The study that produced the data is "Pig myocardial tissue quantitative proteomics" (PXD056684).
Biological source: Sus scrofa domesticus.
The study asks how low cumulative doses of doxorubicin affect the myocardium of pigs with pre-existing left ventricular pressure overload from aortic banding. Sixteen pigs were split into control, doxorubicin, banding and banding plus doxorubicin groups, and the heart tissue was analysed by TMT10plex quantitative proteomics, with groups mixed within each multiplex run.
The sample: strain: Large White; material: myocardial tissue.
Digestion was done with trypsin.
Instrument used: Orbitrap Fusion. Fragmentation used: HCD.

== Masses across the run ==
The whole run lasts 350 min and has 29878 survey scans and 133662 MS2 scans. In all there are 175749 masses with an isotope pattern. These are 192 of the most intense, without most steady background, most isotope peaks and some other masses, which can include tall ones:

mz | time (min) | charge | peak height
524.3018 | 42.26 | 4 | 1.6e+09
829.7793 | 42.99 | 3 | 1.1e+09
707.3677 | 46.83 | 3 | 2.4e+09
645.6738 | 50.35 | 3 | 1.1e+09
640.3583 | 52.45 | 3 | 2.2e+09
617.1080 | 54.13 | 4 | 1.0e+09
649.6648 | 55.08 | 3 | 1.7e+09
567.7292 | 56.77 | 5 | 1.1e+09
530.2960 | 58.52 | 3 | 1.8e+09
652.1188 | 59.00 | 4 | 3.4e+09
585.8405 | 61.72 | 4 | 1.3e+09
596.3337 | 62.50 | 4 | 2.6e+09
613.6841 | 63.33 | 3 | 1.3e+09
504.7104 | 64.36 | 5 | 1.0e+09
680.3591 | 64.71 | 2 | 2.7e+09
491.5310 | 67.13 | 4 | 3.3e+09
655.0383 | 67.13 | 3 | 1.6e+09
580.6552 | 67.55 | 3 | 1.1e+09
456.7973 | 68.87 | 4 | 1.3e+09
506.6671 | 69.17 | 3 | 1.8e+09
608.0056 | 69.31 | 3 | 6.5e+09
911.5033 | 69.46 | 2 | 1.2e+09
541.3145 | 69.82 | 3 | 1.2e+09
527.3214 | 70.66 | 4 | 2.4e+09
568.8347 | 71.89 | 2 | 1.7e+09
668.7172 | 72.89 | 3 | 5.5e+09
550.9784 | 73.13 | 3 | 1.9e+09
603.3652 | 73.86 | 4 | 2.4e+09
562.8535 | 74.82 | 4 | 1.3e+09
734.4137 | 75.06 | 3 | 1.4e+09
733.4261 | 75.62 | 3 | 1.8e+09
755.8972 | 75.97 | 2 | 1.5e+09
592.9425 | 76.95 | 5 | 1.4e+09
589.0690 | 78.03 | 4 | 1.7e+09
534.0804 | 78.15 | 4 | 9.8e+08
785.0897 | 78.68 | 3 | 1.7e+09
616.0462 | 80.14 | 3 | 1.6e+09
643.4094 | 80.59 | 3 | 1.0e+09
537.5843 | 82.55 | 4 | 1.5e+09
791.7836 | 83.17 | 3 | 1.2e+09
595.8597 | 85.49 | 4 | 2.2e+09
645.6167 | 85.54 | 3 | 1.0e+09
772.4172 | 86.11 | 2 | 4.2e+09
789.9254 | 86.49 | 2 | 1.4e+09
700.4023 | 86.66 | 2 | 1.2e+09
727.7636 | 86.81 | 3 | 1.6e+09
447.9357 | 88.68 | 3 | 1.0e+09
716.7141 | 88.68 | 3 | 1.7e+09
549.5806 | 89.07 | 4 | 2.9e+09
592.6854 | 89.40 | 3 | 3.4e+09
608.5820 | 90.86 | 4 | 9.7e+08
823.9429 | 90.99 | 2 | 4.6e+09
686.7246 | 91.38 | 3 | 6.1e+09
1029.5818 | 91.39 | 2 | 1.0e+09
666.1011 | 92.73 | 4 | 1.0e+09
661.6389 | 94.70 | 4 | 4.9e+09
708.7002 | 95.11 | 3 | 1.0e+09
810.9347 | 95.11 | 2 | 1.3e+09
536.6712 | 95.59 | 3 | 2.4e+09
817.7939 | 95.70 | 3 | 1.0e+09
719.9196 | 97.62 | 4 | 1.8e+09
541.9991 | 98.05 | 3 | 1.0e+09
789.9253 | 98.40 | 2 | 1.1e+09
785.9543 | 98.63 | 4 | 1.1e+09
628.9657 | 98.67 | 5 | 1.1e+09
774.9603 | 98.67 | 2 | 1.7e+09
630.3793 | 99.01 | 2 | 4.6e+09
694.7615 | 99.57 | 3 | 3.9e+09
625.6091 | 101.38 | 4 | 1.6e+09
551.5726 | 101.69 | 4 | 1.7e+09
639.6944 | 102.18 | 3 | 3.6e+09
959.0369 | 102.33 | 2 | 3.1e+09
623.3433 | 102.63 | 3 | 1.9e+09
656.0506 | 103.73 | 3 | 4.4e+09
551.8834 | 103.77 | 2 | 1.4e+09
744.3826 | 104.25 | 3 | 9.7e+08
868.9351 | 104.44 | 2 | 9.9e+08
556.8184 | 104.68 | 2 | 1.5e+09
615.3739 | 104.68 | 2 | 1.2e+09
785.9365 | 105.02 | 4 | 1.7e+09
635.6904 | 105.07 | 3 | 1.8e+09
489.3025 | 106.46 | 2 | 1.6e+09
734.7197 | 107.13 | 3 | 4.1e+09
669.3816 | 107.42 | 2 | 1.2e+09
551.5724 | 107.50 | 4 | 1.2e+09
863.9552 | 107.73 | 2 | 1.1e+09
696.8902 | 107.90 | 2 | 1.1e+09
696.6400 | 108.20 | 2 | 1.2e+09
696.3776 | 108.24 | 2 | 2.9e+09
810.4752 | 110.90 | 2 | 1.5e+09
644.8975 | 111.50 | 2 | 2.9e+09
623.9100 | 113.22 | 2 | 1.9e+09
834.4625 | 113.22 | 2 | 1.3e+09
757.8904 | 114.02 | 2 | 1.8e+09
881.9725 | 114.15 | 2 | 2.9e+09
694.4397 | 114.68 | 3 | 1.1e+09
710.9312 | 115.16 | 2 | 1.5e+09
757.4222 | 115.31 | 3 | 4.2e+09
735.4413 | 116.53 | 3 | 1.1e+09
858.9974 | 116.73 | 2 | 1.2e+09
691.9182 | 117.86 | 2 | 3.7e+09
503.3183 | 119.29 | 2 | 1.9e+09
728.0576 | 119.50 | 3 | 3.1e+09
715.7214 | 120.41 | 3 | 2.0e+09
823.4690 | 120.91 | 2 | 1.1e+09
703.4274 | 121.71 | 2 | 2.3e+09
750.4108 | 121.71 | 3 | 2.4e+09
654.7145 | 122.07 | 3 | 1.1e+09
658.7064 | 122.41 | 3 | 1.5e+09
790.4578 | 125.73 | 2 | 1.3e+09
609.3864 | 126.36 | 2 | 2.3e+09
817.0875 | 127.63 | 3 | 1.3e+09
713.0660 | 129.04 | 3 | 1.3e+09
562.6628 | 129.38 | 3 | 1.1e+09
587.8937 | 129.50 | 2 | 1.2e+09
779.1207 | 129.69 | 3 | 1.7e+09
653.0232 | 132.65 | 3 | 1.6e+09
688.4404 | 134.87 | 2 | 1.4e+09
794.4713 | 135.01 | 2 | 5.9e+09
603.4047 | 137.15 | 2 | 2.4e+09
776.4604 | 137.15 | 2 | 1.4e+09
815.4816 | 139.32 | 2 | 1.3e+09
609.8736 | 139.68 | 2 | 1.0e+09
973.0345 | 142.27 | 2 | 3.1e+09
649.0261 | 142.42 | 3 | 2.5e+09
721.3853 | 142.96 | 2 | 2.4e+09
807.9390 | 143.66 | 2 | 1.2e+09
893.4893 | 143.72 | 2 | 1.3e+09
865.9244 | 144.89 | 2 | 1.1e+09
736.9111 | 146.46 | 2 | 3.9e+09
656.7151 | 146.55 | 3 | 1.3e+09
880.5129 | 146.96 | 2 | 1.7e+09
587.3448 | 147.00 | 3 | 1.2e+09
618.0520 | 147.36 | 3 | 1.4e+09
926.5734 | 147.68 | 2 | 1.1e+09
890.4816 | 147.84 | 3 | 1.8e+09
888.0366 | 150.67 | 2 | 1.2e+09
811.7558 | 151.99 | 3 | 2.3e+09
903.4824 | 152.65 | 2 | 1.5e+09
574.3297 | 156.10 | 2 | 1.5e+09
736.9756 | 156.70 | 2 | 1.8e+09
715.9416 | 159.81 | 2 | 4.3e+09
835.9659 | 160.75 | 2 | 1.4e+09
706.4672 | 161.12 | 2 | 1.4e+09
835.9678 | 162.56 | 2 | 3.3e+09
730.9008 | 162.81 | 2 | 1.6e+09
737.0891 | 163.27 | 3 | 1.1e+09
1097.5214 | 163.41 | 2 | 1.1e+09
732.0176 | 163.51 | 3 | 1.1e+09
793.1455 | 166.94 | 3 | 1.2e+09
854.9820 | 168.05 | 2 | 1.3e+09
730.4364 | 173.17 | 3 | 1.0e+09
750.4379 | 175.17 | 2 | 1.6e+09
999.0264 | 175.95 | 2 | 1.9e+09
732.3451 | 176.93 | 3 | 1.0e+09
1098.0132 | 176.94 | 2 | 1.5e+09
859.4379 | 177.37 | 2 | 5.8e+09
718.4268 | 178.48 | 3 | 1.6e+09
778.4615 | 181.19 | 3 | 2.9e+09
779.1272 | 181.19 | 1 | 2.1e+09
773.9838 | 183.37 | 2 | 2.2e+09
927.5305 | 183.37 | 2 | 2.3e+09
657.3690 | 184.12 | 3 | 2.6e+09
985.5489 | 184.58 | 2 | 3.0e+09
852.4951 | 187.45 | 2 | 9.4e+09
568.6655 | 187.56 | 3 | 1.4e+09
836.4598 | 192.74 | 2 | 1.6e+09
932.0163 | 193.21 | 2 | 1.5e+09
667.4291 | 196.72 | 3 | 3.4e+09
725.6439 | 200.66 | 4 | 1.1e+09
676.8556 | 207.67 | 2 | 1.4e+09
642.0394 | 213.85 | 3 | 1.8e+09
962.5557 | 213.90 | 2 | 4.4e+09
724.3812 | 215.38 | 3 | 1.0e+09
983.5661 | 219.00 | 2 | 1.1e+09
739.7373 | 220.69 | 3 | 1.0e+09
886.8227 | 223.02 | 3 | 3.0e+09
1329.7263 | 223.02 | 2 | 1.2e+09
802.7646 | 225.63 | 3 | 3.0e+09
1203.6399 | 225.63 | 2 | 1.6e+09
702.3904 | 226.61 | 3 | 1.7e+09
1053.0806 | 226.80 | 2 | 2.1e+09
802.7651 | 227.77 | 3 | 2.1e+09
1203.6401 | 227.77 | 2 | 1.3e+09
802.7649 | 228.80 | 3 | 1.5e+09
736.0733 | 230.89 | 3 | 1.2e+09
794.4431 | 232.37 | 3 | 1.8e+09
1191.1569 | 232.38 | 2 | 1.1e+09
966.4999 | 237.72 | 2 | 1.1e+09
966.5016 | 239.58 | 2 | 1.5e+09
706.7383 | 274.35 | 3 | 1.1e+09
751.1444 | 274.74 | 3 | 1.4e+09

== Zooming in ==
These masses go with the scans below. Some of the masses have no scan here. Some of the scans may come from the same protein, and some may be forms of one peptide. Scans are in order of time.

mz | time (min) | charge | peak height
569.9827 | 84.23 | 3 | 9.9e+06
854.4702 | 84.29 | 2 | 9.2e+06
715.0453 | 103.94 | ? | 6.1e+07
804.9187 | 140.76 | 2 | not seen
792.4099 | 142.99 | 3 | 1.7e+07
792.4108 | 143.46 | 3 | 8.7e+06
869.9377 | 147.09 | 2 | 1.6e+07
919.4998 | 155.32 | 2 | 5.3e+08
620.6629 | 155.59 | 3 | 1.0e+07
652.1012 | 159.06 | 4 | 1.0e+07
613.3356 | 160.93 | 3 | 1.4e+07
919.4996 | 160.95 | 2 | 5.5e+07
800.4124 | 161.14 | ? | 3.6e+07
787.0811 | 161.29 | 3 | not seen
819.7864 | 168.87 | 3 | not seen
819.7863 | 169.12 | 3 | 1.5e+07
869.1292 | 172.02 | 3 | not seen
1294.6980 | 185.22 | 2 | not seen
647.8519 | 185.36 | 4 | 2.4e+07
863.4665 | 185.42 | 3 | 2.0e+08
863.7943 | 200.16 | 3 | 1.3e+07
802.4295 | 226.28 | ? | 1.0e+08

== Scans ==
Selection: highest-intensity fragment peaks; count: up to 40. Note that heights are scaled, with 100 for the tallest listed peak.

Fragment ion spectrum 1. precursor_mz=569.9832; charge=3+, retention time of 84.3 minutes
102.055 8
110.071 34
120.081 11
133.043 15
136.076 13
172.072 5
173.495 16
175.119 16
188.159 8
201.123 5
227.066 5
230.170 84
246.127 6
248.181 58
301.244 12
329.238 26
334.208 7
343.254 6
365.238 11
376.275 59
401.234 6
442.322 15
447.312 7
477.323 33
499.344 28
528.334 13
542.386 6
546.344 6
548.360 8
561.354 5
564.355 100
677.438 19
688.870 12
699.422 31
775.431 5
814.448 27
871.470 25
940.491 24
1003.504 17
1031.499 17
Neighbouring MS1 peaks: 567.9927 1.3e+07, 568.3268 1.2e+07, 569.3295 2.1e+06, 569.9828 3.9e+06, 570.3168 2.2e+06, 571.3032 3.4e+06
Hits:
- [TMT6plex]-VLGAEDGC[Carbamidomethyl]ISTK[TMT6plex] [99%]
Annotated peaks: 102.055 Imm-E; 133.043 Imm-C(cam); 201.123 internal-IS; 230.170 tag ion; 301.244 a1+; 329.238 b1+; 376.275 y1+; 442.322 b2+; 477.323 y2+; 499.344 b3+; 546.344 y3-H2O+; 564.355 y3+; 677.438 y4+; 699.422 b5+; 814.448 b6+; 871.470 b7+; 1003.504 a8+; 1031.499 b8+

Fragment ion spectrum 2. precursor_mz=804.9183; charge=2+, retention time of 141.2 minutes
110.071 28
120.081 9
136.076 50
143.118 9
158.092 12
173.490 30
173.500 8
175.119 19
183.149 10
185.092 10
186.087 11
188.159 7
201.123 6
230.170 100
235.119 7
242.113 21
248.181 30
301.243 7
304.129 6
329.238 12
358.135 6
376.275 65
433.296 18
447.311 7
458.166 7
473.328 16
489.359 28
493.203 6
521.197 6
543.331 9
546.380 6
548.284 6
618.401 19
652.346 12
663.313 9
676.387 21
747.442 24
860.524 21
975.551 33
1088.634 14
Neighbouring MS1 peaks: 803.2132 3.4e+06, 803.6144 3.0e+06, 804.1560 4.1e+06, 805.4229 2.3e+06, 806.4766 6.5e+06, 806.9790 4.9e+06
Hits:
- NADGYIDLEELK[TMT6plex] [99%]
Annotated peaks: 136.076 Imm-Y; 158.092 a2+; 186.087 b2+; 230.170 tag ion; 358.135 b4+; 376.275 y1+; 489.359 y2+; 493.203 a5+; 521.197 b5+; 618.401 y3+; 747.442 y4+; 860.524 y5+; 975.551 y6+; 1088.634 y7+

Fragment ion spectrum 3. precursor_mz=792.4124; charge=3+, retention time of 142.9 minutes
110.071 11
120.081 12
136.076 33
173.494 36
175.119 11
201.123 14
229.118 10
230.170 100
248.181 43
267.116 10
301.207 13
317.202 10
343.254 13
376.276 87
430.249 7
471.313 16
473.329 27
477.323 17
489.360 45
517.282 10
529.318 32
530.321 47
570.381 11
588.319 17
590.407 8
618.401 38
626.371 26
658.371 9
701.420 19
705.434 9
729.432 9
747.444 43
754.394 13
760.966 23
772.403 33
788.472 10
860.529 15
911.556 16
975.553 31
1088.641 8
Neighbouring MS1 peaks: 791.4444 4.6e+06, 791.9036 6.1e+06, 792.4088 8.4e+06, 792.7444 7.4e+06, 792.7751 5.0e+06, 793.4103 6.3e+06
Relative to scan 2, this peptide measures about 766.39 Da heavier. The peaks in common include that scan's y1+, y2+, y3+, y4+, y5+, y6+ and y7+.
Hits:
- M[Oxidation]FDK[TMT6plex]NADGYIDLEELK[TMT6plex] [90%]
Annotated peaks: 120.081 Imm-F; 136.076 Imm-Y; 230.170 tag ion; 267.116 a2+; 376.276 y1+; 489.360 y2+; 618.401 y3+; 658.371 internal-DK[TMT6plex]NA; 729.432 y4-H2O+; 747.444 y4+; 860.529 y5+; 975.553 y6+; 1088.641 y7+

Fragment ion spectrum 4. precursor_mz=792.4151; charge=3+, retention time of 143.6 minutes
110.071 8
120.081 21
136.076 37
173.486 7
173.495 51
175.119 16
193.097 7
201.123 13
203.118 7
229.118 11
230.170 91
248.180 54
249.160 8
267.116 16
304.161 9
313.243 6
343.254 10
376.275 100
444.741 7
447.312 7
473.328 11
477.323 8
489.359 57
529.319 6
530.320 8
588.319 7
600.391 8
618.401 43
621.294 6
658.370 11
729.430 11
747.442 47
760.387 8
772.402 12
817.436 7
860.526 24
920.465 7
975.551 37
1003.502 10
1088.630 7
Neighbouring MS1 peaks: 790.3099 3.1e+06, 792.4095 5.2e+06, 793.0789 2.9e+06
The same precursor as scan 3. Recurring here: that scan's y1+, y2+, y3+, y4+, y5+, y6+ and y7+.
Hits:
- M[Oxidation]FDK[TMT6plex]NADGYIDLEELK[TMT6plex] [90%]
Annotated peaks: 120.081 Imm-F; 136.076 Imm-Y; 201.123 internal-ID-CO; 229.118 internal-ID; 230.170 tag ion; 267.116 a2+; 376.275 y1+; 489.359 y2+; 600.391 y3-H2O+; 618.401 y3+; 658.370 internal-DK[TMT6plex]NA; 729.430 y4-H2O+; 747.442 y4+; 817.436 b5-CH4SO+; 860.526 y5+; 975.551 y6+; 1003.502 b7-CH4SO+; 1088.630 y7+

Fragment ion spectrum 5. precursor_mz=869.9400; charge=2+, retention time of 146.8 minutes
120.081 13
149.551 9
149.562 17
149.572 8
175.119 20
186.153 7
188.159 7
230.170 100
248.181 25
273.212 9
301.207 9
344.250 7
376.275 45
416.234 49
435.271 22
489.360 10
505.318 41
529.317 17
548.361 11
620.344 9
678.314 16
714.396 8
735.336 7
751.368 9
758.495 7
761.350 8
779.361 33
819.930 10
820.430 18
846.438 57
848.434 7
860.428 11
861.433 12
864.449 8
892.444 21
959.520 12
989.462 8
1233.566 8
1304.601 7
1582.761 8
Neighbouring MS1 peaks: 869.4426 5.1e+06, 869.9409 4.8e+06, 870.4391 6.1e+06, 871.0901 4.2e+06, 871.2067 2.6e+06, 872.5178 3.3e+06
Hits:
- [TMT6plex]-GK[Succinyl]SEEELSDLFR [40%]
Annotated peaks: 120.081 Imm-F; 175.119 y1+; 230.170 tag ion; 435.271 y3+; 989.462 b6+; 1304.601 b9+

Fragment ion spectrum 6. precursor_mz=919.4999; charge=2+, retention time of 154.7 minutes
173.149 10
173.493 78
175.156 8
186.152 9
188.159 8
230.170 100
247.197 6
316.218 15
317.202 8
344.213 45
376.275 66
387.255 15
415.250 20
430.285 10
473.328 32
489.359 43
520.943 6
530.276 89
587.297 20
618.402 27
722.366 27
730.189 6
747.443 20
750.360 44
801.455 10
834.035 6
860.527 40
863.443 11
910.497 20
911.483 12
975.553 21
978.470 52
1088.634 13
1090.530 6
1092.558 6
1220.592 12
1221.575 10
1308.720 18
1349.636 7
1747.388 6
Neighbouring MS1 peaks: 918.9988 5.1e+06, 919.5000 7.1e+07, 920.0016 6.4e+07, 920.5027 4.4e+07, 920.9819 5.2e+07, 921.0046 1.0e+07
Relative to scan 2, the neutral mass is about 229.16 Da heavier. The peaks in common include scan 2's y1+, y2+, y3+, y4+, y5+, y6+ and y7+. Shifted by that mass: that scan's b2+ to 415.250, b4+ to 587.297, b5+ to 750.360.
Hits:
- [TMT6plex]-NADGYIDLEELK[TMT6plex] [99%]
Annotated peaks: 230.170 tag ion; 316.218 a1+; 344.213 b1+; 376.275 y1+; 387.255 a2+; 415.250 b2+; 489.359 y2+; 530.276 b3+; 587.297 b4+; 618.402 y3+; 722.366 a5+; 747.443 y4+; 750.360 b5+; 860.527 y5+; 863.443 b6+; 910.497 precursor-H2O++; 975.553 y6+; 978.470 b7+; 1088.634 y7+; 1220.592 b9+; 1308.720 y9+; 1349.636 b10+

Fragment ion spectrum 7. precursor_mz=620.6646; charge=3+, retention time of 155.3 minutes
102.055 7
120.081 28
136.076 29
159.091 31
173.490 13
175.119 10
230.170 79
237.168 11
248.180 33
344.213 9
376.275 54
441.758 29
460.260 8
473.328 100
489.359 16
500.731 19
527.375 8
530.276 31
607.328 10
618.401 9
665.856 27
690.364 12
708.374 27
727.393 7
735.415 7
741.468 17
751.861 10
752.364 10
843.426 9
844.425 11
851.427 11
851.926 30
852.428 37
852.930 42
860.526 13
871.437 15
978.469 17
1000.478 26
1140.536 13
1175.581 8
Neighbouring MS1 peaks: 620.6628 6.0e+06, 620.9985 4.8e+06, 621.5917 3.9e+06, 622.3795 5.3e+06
Compared with scan 6, this peptide measures about 21.99 Da heavier. The peaks in common include scan 6's b1+, b3+, b7+, y1+, y2+ and y3+.
Hits:
- [TMT6plex]-NADGYIDLEELK[TMT6plex] with a sodium ion in place of a proton (+21.982 Da); the site is not settled [90%]
Annotated peaks: 102.055 Imm-E; 136.076 Imm-Y; 230.170 tag ion; 344.213 b1+; 376.275 y1+; 441.758 y5++; 489.359 y2+; 530.276 b3+; 618.401 y3+; 665.856 y9++; 978.469 b7+

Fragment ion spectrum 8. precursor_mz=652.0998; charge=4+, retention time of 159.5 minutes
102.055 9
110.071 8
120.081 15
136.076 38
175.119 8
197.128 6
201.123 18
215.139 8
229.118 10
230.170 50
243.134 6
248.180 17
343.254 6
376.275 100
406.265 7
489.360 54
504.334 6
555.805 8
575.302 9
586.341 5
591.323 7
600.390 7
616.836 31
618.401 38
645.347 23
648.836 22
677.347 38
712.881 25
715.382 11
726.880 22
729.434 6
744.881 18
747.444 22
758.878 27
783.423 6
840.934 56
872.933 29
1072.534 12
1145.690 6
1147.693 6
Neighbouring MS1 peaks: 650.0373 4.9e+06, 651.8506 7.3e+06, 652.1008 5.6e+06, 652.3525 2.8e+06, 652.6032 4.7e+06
Hits:
- [TMT6plex]-M[Oxidation]FDK[TMT6plex]NADGYIDLEELK[TMT6plex] as its M+1 isotope [99%]
Annotated peaks: 102.055 Imm-E; 120.081 Imm-F; 136.076 Imm-Y; 201.123 internal-ID-CO; 215.139 internal-LE-CO; 229.118 internal-ID; 230.170 tag ion; 243.134 internal-LE; 376.275 y1+; 489.360 y2+; 555.805 b5++; 575.302 b3-CH4SO+; 591.323 b6++; 600.390 y3-H2O+; 618.401 y3+; 648.836 b7++; 677.347 b8++; 729.434 y4-H2O+; 747.444 y4+; 758.878 b9++; 872.933 b11++

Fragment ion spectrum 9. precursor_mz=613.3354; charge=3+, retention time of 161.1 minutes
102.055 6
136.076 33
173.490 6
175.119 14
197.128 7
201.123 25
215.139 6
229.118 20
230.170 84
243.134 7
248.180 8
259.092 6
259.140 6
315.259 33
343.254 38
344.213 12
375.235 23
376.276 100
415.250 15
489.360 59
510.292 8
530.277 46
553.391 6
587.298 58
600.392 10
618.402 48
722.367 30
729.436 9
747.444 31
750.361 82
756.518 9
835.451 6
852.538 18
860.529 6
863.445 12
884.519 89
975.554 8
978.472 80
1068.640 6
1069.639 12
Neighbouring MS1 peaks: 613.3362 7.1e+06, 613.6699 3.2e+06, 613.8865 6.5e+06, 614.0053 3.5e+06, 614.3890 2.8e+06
Same neutral mass as scan 6, in a different charge state, but 6 min later. Shared peaks include that scan's b6+, b7+, y1+, y2+, y3+, y4+, y5+ and y6+.
Hits:
- [TMT6plex]-NADGYIDLEELK[TMT6plex] [99%]
Annotated peaks: 102.055 Imm-E; 136.076 Imm-Y; 201.123 internal-ID-CO; 215.139 internal-LE-CO; 229.118 internal-ID; 230.170 tag ion; 243.134 internal-LE; 259.092 internal-EE; 344.213 b1+; 376.276 y1+; 415.250 b2+; 489.360 y2+; 530.277 b3+; 587.298 b4+; 600.392 y3-H2O+; 618.402 y3+; 722.367 a5+; 729.436 y4-H2O+; 747.444 y4+; 750.361 b5+; 835.451 a6+; 860.529 y5+; 863.445 b6+; 975.554 y6+; 978.472 b7+
Probably mixed in: [TMT6plex]-IPLLADVTR (2+, m/z 613.89): 175.119 y1+; 375.235 y3+; 553.391 b3+; 852.538 b6+; 884.519 y8+

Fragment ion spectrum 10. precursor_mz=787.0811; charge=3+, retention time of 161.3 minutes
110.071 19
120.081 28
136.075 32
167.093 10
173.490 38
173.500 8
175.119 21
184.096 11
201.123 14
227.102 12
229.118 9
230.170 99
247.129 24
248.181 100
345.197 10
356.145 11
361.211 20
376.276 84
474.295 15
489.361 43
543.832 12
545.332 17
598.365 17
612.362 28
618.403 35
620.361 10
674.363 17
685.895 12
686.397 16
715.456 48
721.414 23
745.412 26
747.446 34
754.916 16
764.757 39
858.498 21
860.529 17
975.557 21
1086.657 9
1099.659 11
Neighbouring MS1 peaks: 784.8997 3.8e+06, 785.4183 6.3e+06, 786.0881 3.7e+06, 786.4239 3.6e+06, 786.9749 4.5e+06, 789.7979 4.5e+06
Compared with scan 3, the neutral mass is about 15.99 Da lighter. The peaks in common include that scan's y1+, y2+, y3+, y4+, y5+ and y6+.
Hits:
- MFDK[TMT6plex]NADGYIDLEELK[TMT6plex] [90%]
Annotated peaks: 120.081 Imm-F; 136.075 Imm-Y; 230.170 tag ion; 376.276 y1+; 489.361 y2+; 618.403 y3+; 620.361 internal-FDK[TMT6plex]; 747.446 y4+; 860.529 y5+; 975.557 y6+

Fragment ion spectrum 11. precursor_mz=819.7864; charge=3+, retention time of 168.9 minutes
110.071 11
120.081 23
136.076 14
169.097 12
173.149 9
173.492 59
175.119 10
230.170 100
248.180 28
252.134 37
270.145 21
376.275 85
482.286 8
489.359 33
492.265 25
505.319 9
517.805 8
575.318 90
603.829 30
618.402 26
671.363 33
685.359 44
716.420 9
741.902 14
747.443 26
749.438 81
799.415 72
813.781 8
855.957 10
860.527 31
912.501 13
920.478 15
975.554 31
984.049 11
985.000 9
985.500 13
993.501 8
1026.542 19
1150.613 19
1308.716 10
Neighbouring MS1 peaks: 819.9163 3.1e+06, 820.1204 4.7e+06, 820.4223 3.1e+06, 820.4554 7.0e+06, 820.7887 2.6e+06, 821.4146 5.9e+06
Against scan 10, this peptide measures about 98.12 Da heavier. The peaks in common include scan 10's y1+, y2+, y3+, y4+, y5+ and y6+.
Hits:
- [TMT6plex]-FDK[TMT6plex]NADGYIDLEELK[TMT6plex] [99%]
Annotated peaks: 120.081 Imm-F; 136.076 Imm-Y; 230.170 tag ion; 376.275 y1+; 482.286 b4++; 489.359 y2+; 492.265 b2+; 517.805 b5++; 575.318 b6++; 603.829 b7++; 618.402 y3+; 685.359 b8++; 741.902 b9++; 747.443 y4+; 799.415 b10++; 813.781 precursor-H2O+++; 855.957 b11++; 860.527 y5+; 920.478 b12++; 975.554 y6+; 985.000 b13++; 985.500 b13++ isotope; 1308.716 y9+

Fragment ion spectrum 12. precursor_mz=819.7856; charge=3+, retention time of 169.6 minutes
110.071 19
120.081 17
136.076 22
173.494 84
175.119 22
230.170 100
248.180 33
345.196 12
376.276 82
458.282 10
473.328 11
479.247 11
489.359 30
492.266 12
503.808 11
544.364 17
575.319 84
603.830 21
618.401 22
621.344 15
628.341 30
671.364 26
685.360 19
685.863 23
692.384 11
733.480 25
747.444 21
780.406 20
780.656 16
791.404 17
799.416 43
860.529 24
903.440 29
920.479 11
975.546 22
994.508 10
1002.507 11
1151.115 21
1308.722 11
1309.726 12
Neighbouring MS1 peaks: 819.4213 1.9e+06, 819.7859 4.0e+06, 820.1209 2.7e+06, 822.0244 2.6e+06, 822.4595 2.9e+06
Same precursor as scan 11. Shared peaks include that scan's b12++, y1+, y2+, y3+, y4+, y5+, y6+ and y9+.
Hits:
- [TMT6plex]-FDK[TMT6plex]NADGYIDLEELK[TMT6plex] [99%]
Annotated peaks: 120.081 Imm-F; 136.076 Imm-Y; 230.170 tag ion; 376.276 y1+; 489.359 y2+; 492.266 b2+; 575.319 b6++; 603.830 b7++; 618.401 y3+; 685.360 b8++; 685.863 b8++ isotope; 747.444 y4+; 799.416 b10++; 860.529 y5+; 920.479 b12++; 975.546 y6+; 1308.722 y9+; 1309.726 y9+ isotope

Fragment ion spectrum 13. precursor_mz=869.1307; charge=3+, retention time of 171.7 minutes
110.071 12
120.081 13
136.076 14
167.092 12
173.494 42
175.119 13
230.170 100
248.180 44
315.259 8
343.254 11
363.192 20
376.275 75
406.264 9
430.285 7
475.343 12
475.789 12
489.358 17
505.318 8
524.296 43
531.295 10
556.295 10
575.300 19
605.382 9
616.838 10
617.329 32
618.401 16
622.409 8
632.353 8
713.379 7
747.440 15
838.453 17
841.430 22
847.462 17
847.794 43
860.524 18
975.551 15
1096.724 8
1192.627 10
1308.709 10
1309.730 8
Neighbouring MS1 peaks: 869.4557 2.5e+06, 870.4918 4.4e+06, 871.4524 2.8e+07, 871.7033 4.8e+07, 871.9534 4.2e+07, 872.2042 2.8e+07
Hits:
- [TMT6plex]-M[Oxidation]FDK[TMT6plex]NADGYIDLEELK[TMT6plex] as its M+1 isotope [60%]
- [TMT6plex]-M[Oxidation]FDK[TMT6plex]N[Deamidated]ADGYIDLEELK[TMT6plex] [25%]
A deamidated peptide is hard to tell from a heavier isotope of the unmodified one.
Annotated peaks (top candidate): 120.081 Imm-F; 136.076 Imm-Y; 230.170 tag ion; 376.275 y1+; 489.358 y2+; 575.300 b3-CH4SO+; 618.401 y3+; 747.440 y4+; 847.462 precursor-CH4SO+++; 847.794 precursor-CH4SO+++ isotope; 860.524 y5+; 975.551 y6+; 1308.709 y9+

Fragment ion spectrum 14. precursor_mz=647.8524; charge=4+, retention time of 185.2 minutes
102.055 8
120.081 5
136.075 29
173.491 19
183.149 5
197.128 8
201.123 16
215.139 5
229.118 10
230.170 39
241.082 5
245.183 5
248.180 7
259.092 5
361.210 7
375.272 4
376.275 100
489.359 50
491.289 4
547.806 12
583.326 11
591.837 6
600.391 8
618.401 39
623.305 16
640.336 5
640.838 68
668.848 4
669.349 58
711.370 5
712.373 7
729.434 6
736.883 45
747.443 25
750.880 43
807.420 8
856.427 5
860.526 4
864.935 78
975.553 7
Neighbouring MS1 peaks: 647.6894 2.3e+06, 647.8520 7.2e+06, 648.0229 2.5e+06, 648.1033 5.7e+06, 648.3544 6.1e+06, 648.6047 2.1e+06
Relative to scan 10, the neutral mass is about 229.16 Da heavier. Recurring here: that scan's y1+, y2+, y3+, y4+, y5+ and y6+.
Hits:
- [TMT6plex]-MFDK[TMT6plex]NADGYIDLEELK[TMT6plex] [99%]
Annotated peaks: 102.055 Imm-E; 120.081 Imm-F; 136.075 Imm-Y; 201.123 internal-ID-CO; 229.118 internal-ID; 230.170 tag ion; 241.082 internal-EE-H2O; 245.183 y2++; 259.092 internal-EE; 361.210 b1+; 376.275 y1+; 489.359 y2+; 547.806 b5++; 583.326 b6++; 600.391 y3-H2O+; 618.401 y3+; 623.305 b3+; 640.838 b7++; 669.349 b8++; 712.373 y10++; 729.434 y4-H2O+; 747.443 y4+; 750.880 b9++; 807.420 b10++; 856.427 b11-NH3++; 860.526 y5+; 864.935 b11++; 975.553 y6+

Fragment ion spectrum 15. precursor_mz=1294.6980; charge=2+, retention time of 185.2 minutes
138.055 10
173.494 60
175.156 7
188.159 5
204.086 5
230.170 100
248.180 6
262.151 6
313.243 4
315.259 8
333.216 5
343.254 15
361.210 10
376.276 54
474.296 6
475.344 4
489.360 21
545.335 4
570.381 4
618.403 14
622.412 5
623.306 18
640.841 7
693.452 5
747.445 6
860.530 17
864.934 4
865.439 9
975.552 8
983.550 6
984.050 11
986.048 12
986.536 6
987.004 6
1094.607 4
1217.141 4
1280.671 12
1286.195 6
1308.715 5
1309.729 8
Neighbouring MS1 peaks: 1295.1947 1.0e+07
The same neutral mass as scan 14, in a different charge state and at about the same time. The peaks in common include scan 14's b3+, b11++, y1+, y2+, y3+, y4+, y5+ and y6+.
Hits:
- [TMT6plex]-MFDK[TMT6plex]NADGYIDLEELK[TMT6plex] [99%]
Annotated peaks: 230.170 tag ion; 333.216 a1+; 361.210 b1+; 376.276 y1+; 489.360 y2+; 618.403 y3+; 623.306 b3+; 747.445 y4+; 860.530 y5+; 864.934 b11++; 975.552 y6+; 983.550 y13++; 984.050 y13++ isotope; 1094.607 b5+; 1280.671 b7+; 1286.195 precursor-NH3++; 1308.715 y9+; 1309.729 y9+ isotope

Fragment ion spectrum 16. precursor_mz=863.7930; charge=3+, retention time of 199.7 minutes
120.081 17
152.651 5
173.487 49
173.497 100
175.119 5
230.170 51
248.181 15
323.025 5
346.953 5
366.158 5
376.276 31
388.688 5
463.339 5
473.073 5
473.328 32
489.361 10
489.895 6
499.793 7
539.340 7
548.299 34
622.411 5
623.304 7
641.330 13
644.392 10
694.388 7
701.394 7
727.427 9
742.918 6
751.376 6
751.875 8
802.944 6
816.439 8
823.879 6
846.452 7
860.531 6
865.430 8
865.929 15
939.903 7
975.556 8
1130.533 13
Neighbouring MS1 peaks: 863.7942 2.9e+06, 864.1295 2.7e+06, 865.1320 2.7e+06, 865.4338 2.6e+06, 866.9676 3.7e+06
Against scan 15, the neutral mass is about 0.98 Da heavier. The peaks in common include that scan's b3+, y1+, y2+, y5+ and y6+. Shifted by that mass, divided by the ion's charge: scan 15's b11++ to 865.430.
Hits:
- [TMT6plex]-MFDK[TMT6plex]N[Deamidated]ADGYIDLEELK[TMT6plex] [99%]
Annotated peaks: 120.081 Imm-F; 230.170 tag ion; 376.276 y1+; 489.361 y2+; 548.299 b5++; 623.304 b3+; 641.330 b7++; 751.376 b9++; 751.875 b9++ isotope; 860.531 y5+; 865.430 b11++; 865.929 b11++ isotope; 975.556 y6+

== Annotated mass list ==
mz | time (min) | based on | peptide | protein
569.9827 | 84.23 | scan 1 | [TMT6plex]-VLGAEDGC[Carbamidomethyl]ISTK[TMT6plex] | TNNC1
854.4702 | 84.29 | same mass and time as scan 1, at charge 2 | [TMT6plex]-VLGAEDGC[Carbamidomethyl]ISTK[TMT6plex] | TNNC1
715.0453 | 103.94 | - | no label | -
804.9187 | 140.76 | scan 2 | NADGYIDLEELK[TMT6plex] | TNNC1
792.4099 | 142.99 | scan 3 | M[Oxidation]FDK[TMT6plex]NADGYIDLEELK[TMT6plex] | TNNC1
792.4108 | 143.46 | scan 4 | M[Oxidation]FDK[TMT6plex]NADGYIDLEELK[TMT6plex] | TNNC1
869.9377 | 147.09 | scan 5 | [TMT6plex]-GK[Succinyl]SEEELSDLFR (only a guess) | TNNC1, if the peptide is right
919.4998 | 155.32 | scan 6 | [TMT6plex]-NADGYIDLEELK[TMT6plex] | TNNC1
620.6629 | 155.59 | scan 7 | [TMT6plex]-NADGYIDLEELK[TMT6plex] with a sodium ion in place of a proton (+21.982 Da) (unlocalised) | TNNC1
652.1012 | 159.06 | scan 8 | [TMT6plex]-M[Oxidation]FDK[TMT6plex]NADGYIDLEELK[TMT6plex] as its M+1 isotope | TNNC1
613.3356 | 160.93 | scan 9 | [TMT6plex]-NADGYIDLEELK[TMT6plex] | TNNC1
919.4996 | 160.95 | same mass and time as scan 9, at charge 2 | [TMT6plex]-NADGYIDLEELK[TMT6plex] | TNNC1
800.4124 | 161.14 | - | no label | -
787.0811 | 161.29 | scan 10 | MFDK[TMT6plex]NADGYIDLEELK[TMT6plex] | TNNC1
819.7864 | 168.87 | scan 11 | [TMT6plex]-FDK[TMT6plex]NADGYIDLEELK[TMT6plex] | TNNC1
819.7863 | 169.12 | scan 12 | [TMT6plex]-FDK[TMT6plex]NADGYIDLEELK[TMT6plex] | TNNC1
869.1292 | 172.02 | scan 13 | [TMT6plex]-M[Oxidation]FDK[TMT6plex]NADGYIDLEELK[TMT6plex] as its M+1 isotope (uncertain) | TNNC1
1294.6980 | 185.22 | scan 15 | [TMT6plex]-MFDK[TMT6plex]NADGYIDLEELK[TMT6plex] | TNNC1
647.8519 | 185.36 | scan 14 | [TMT6plex]-MFDK[TMT6plex]NADGYIDLEELK[TMT6plex] | TNNC1
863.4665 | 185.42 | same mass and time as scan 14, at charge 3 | [TMT6plex]-MFDK[TMT6plex]NADGYIDLEELK[TMT6plex] | TNNC1
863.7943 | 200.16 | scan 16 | [TMT6plex]-MFDK[TMT6plex]N[Deamidated]ADGYIDLEELK[TMT6plex] | TNNC1
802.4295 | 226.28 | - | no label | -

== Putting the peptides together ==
- Scans 1, 2, 3, 4, 6, 7, 8, 9, 10, 11, 12, 13, 14, 15 and 16: 4 peptides of Troponin C, slow skeletal and cardiac muscles (TNNC1, P63317). These scans cover residues 28-39 and 103-118 of its 161 residues. Scan 5 may belong here too.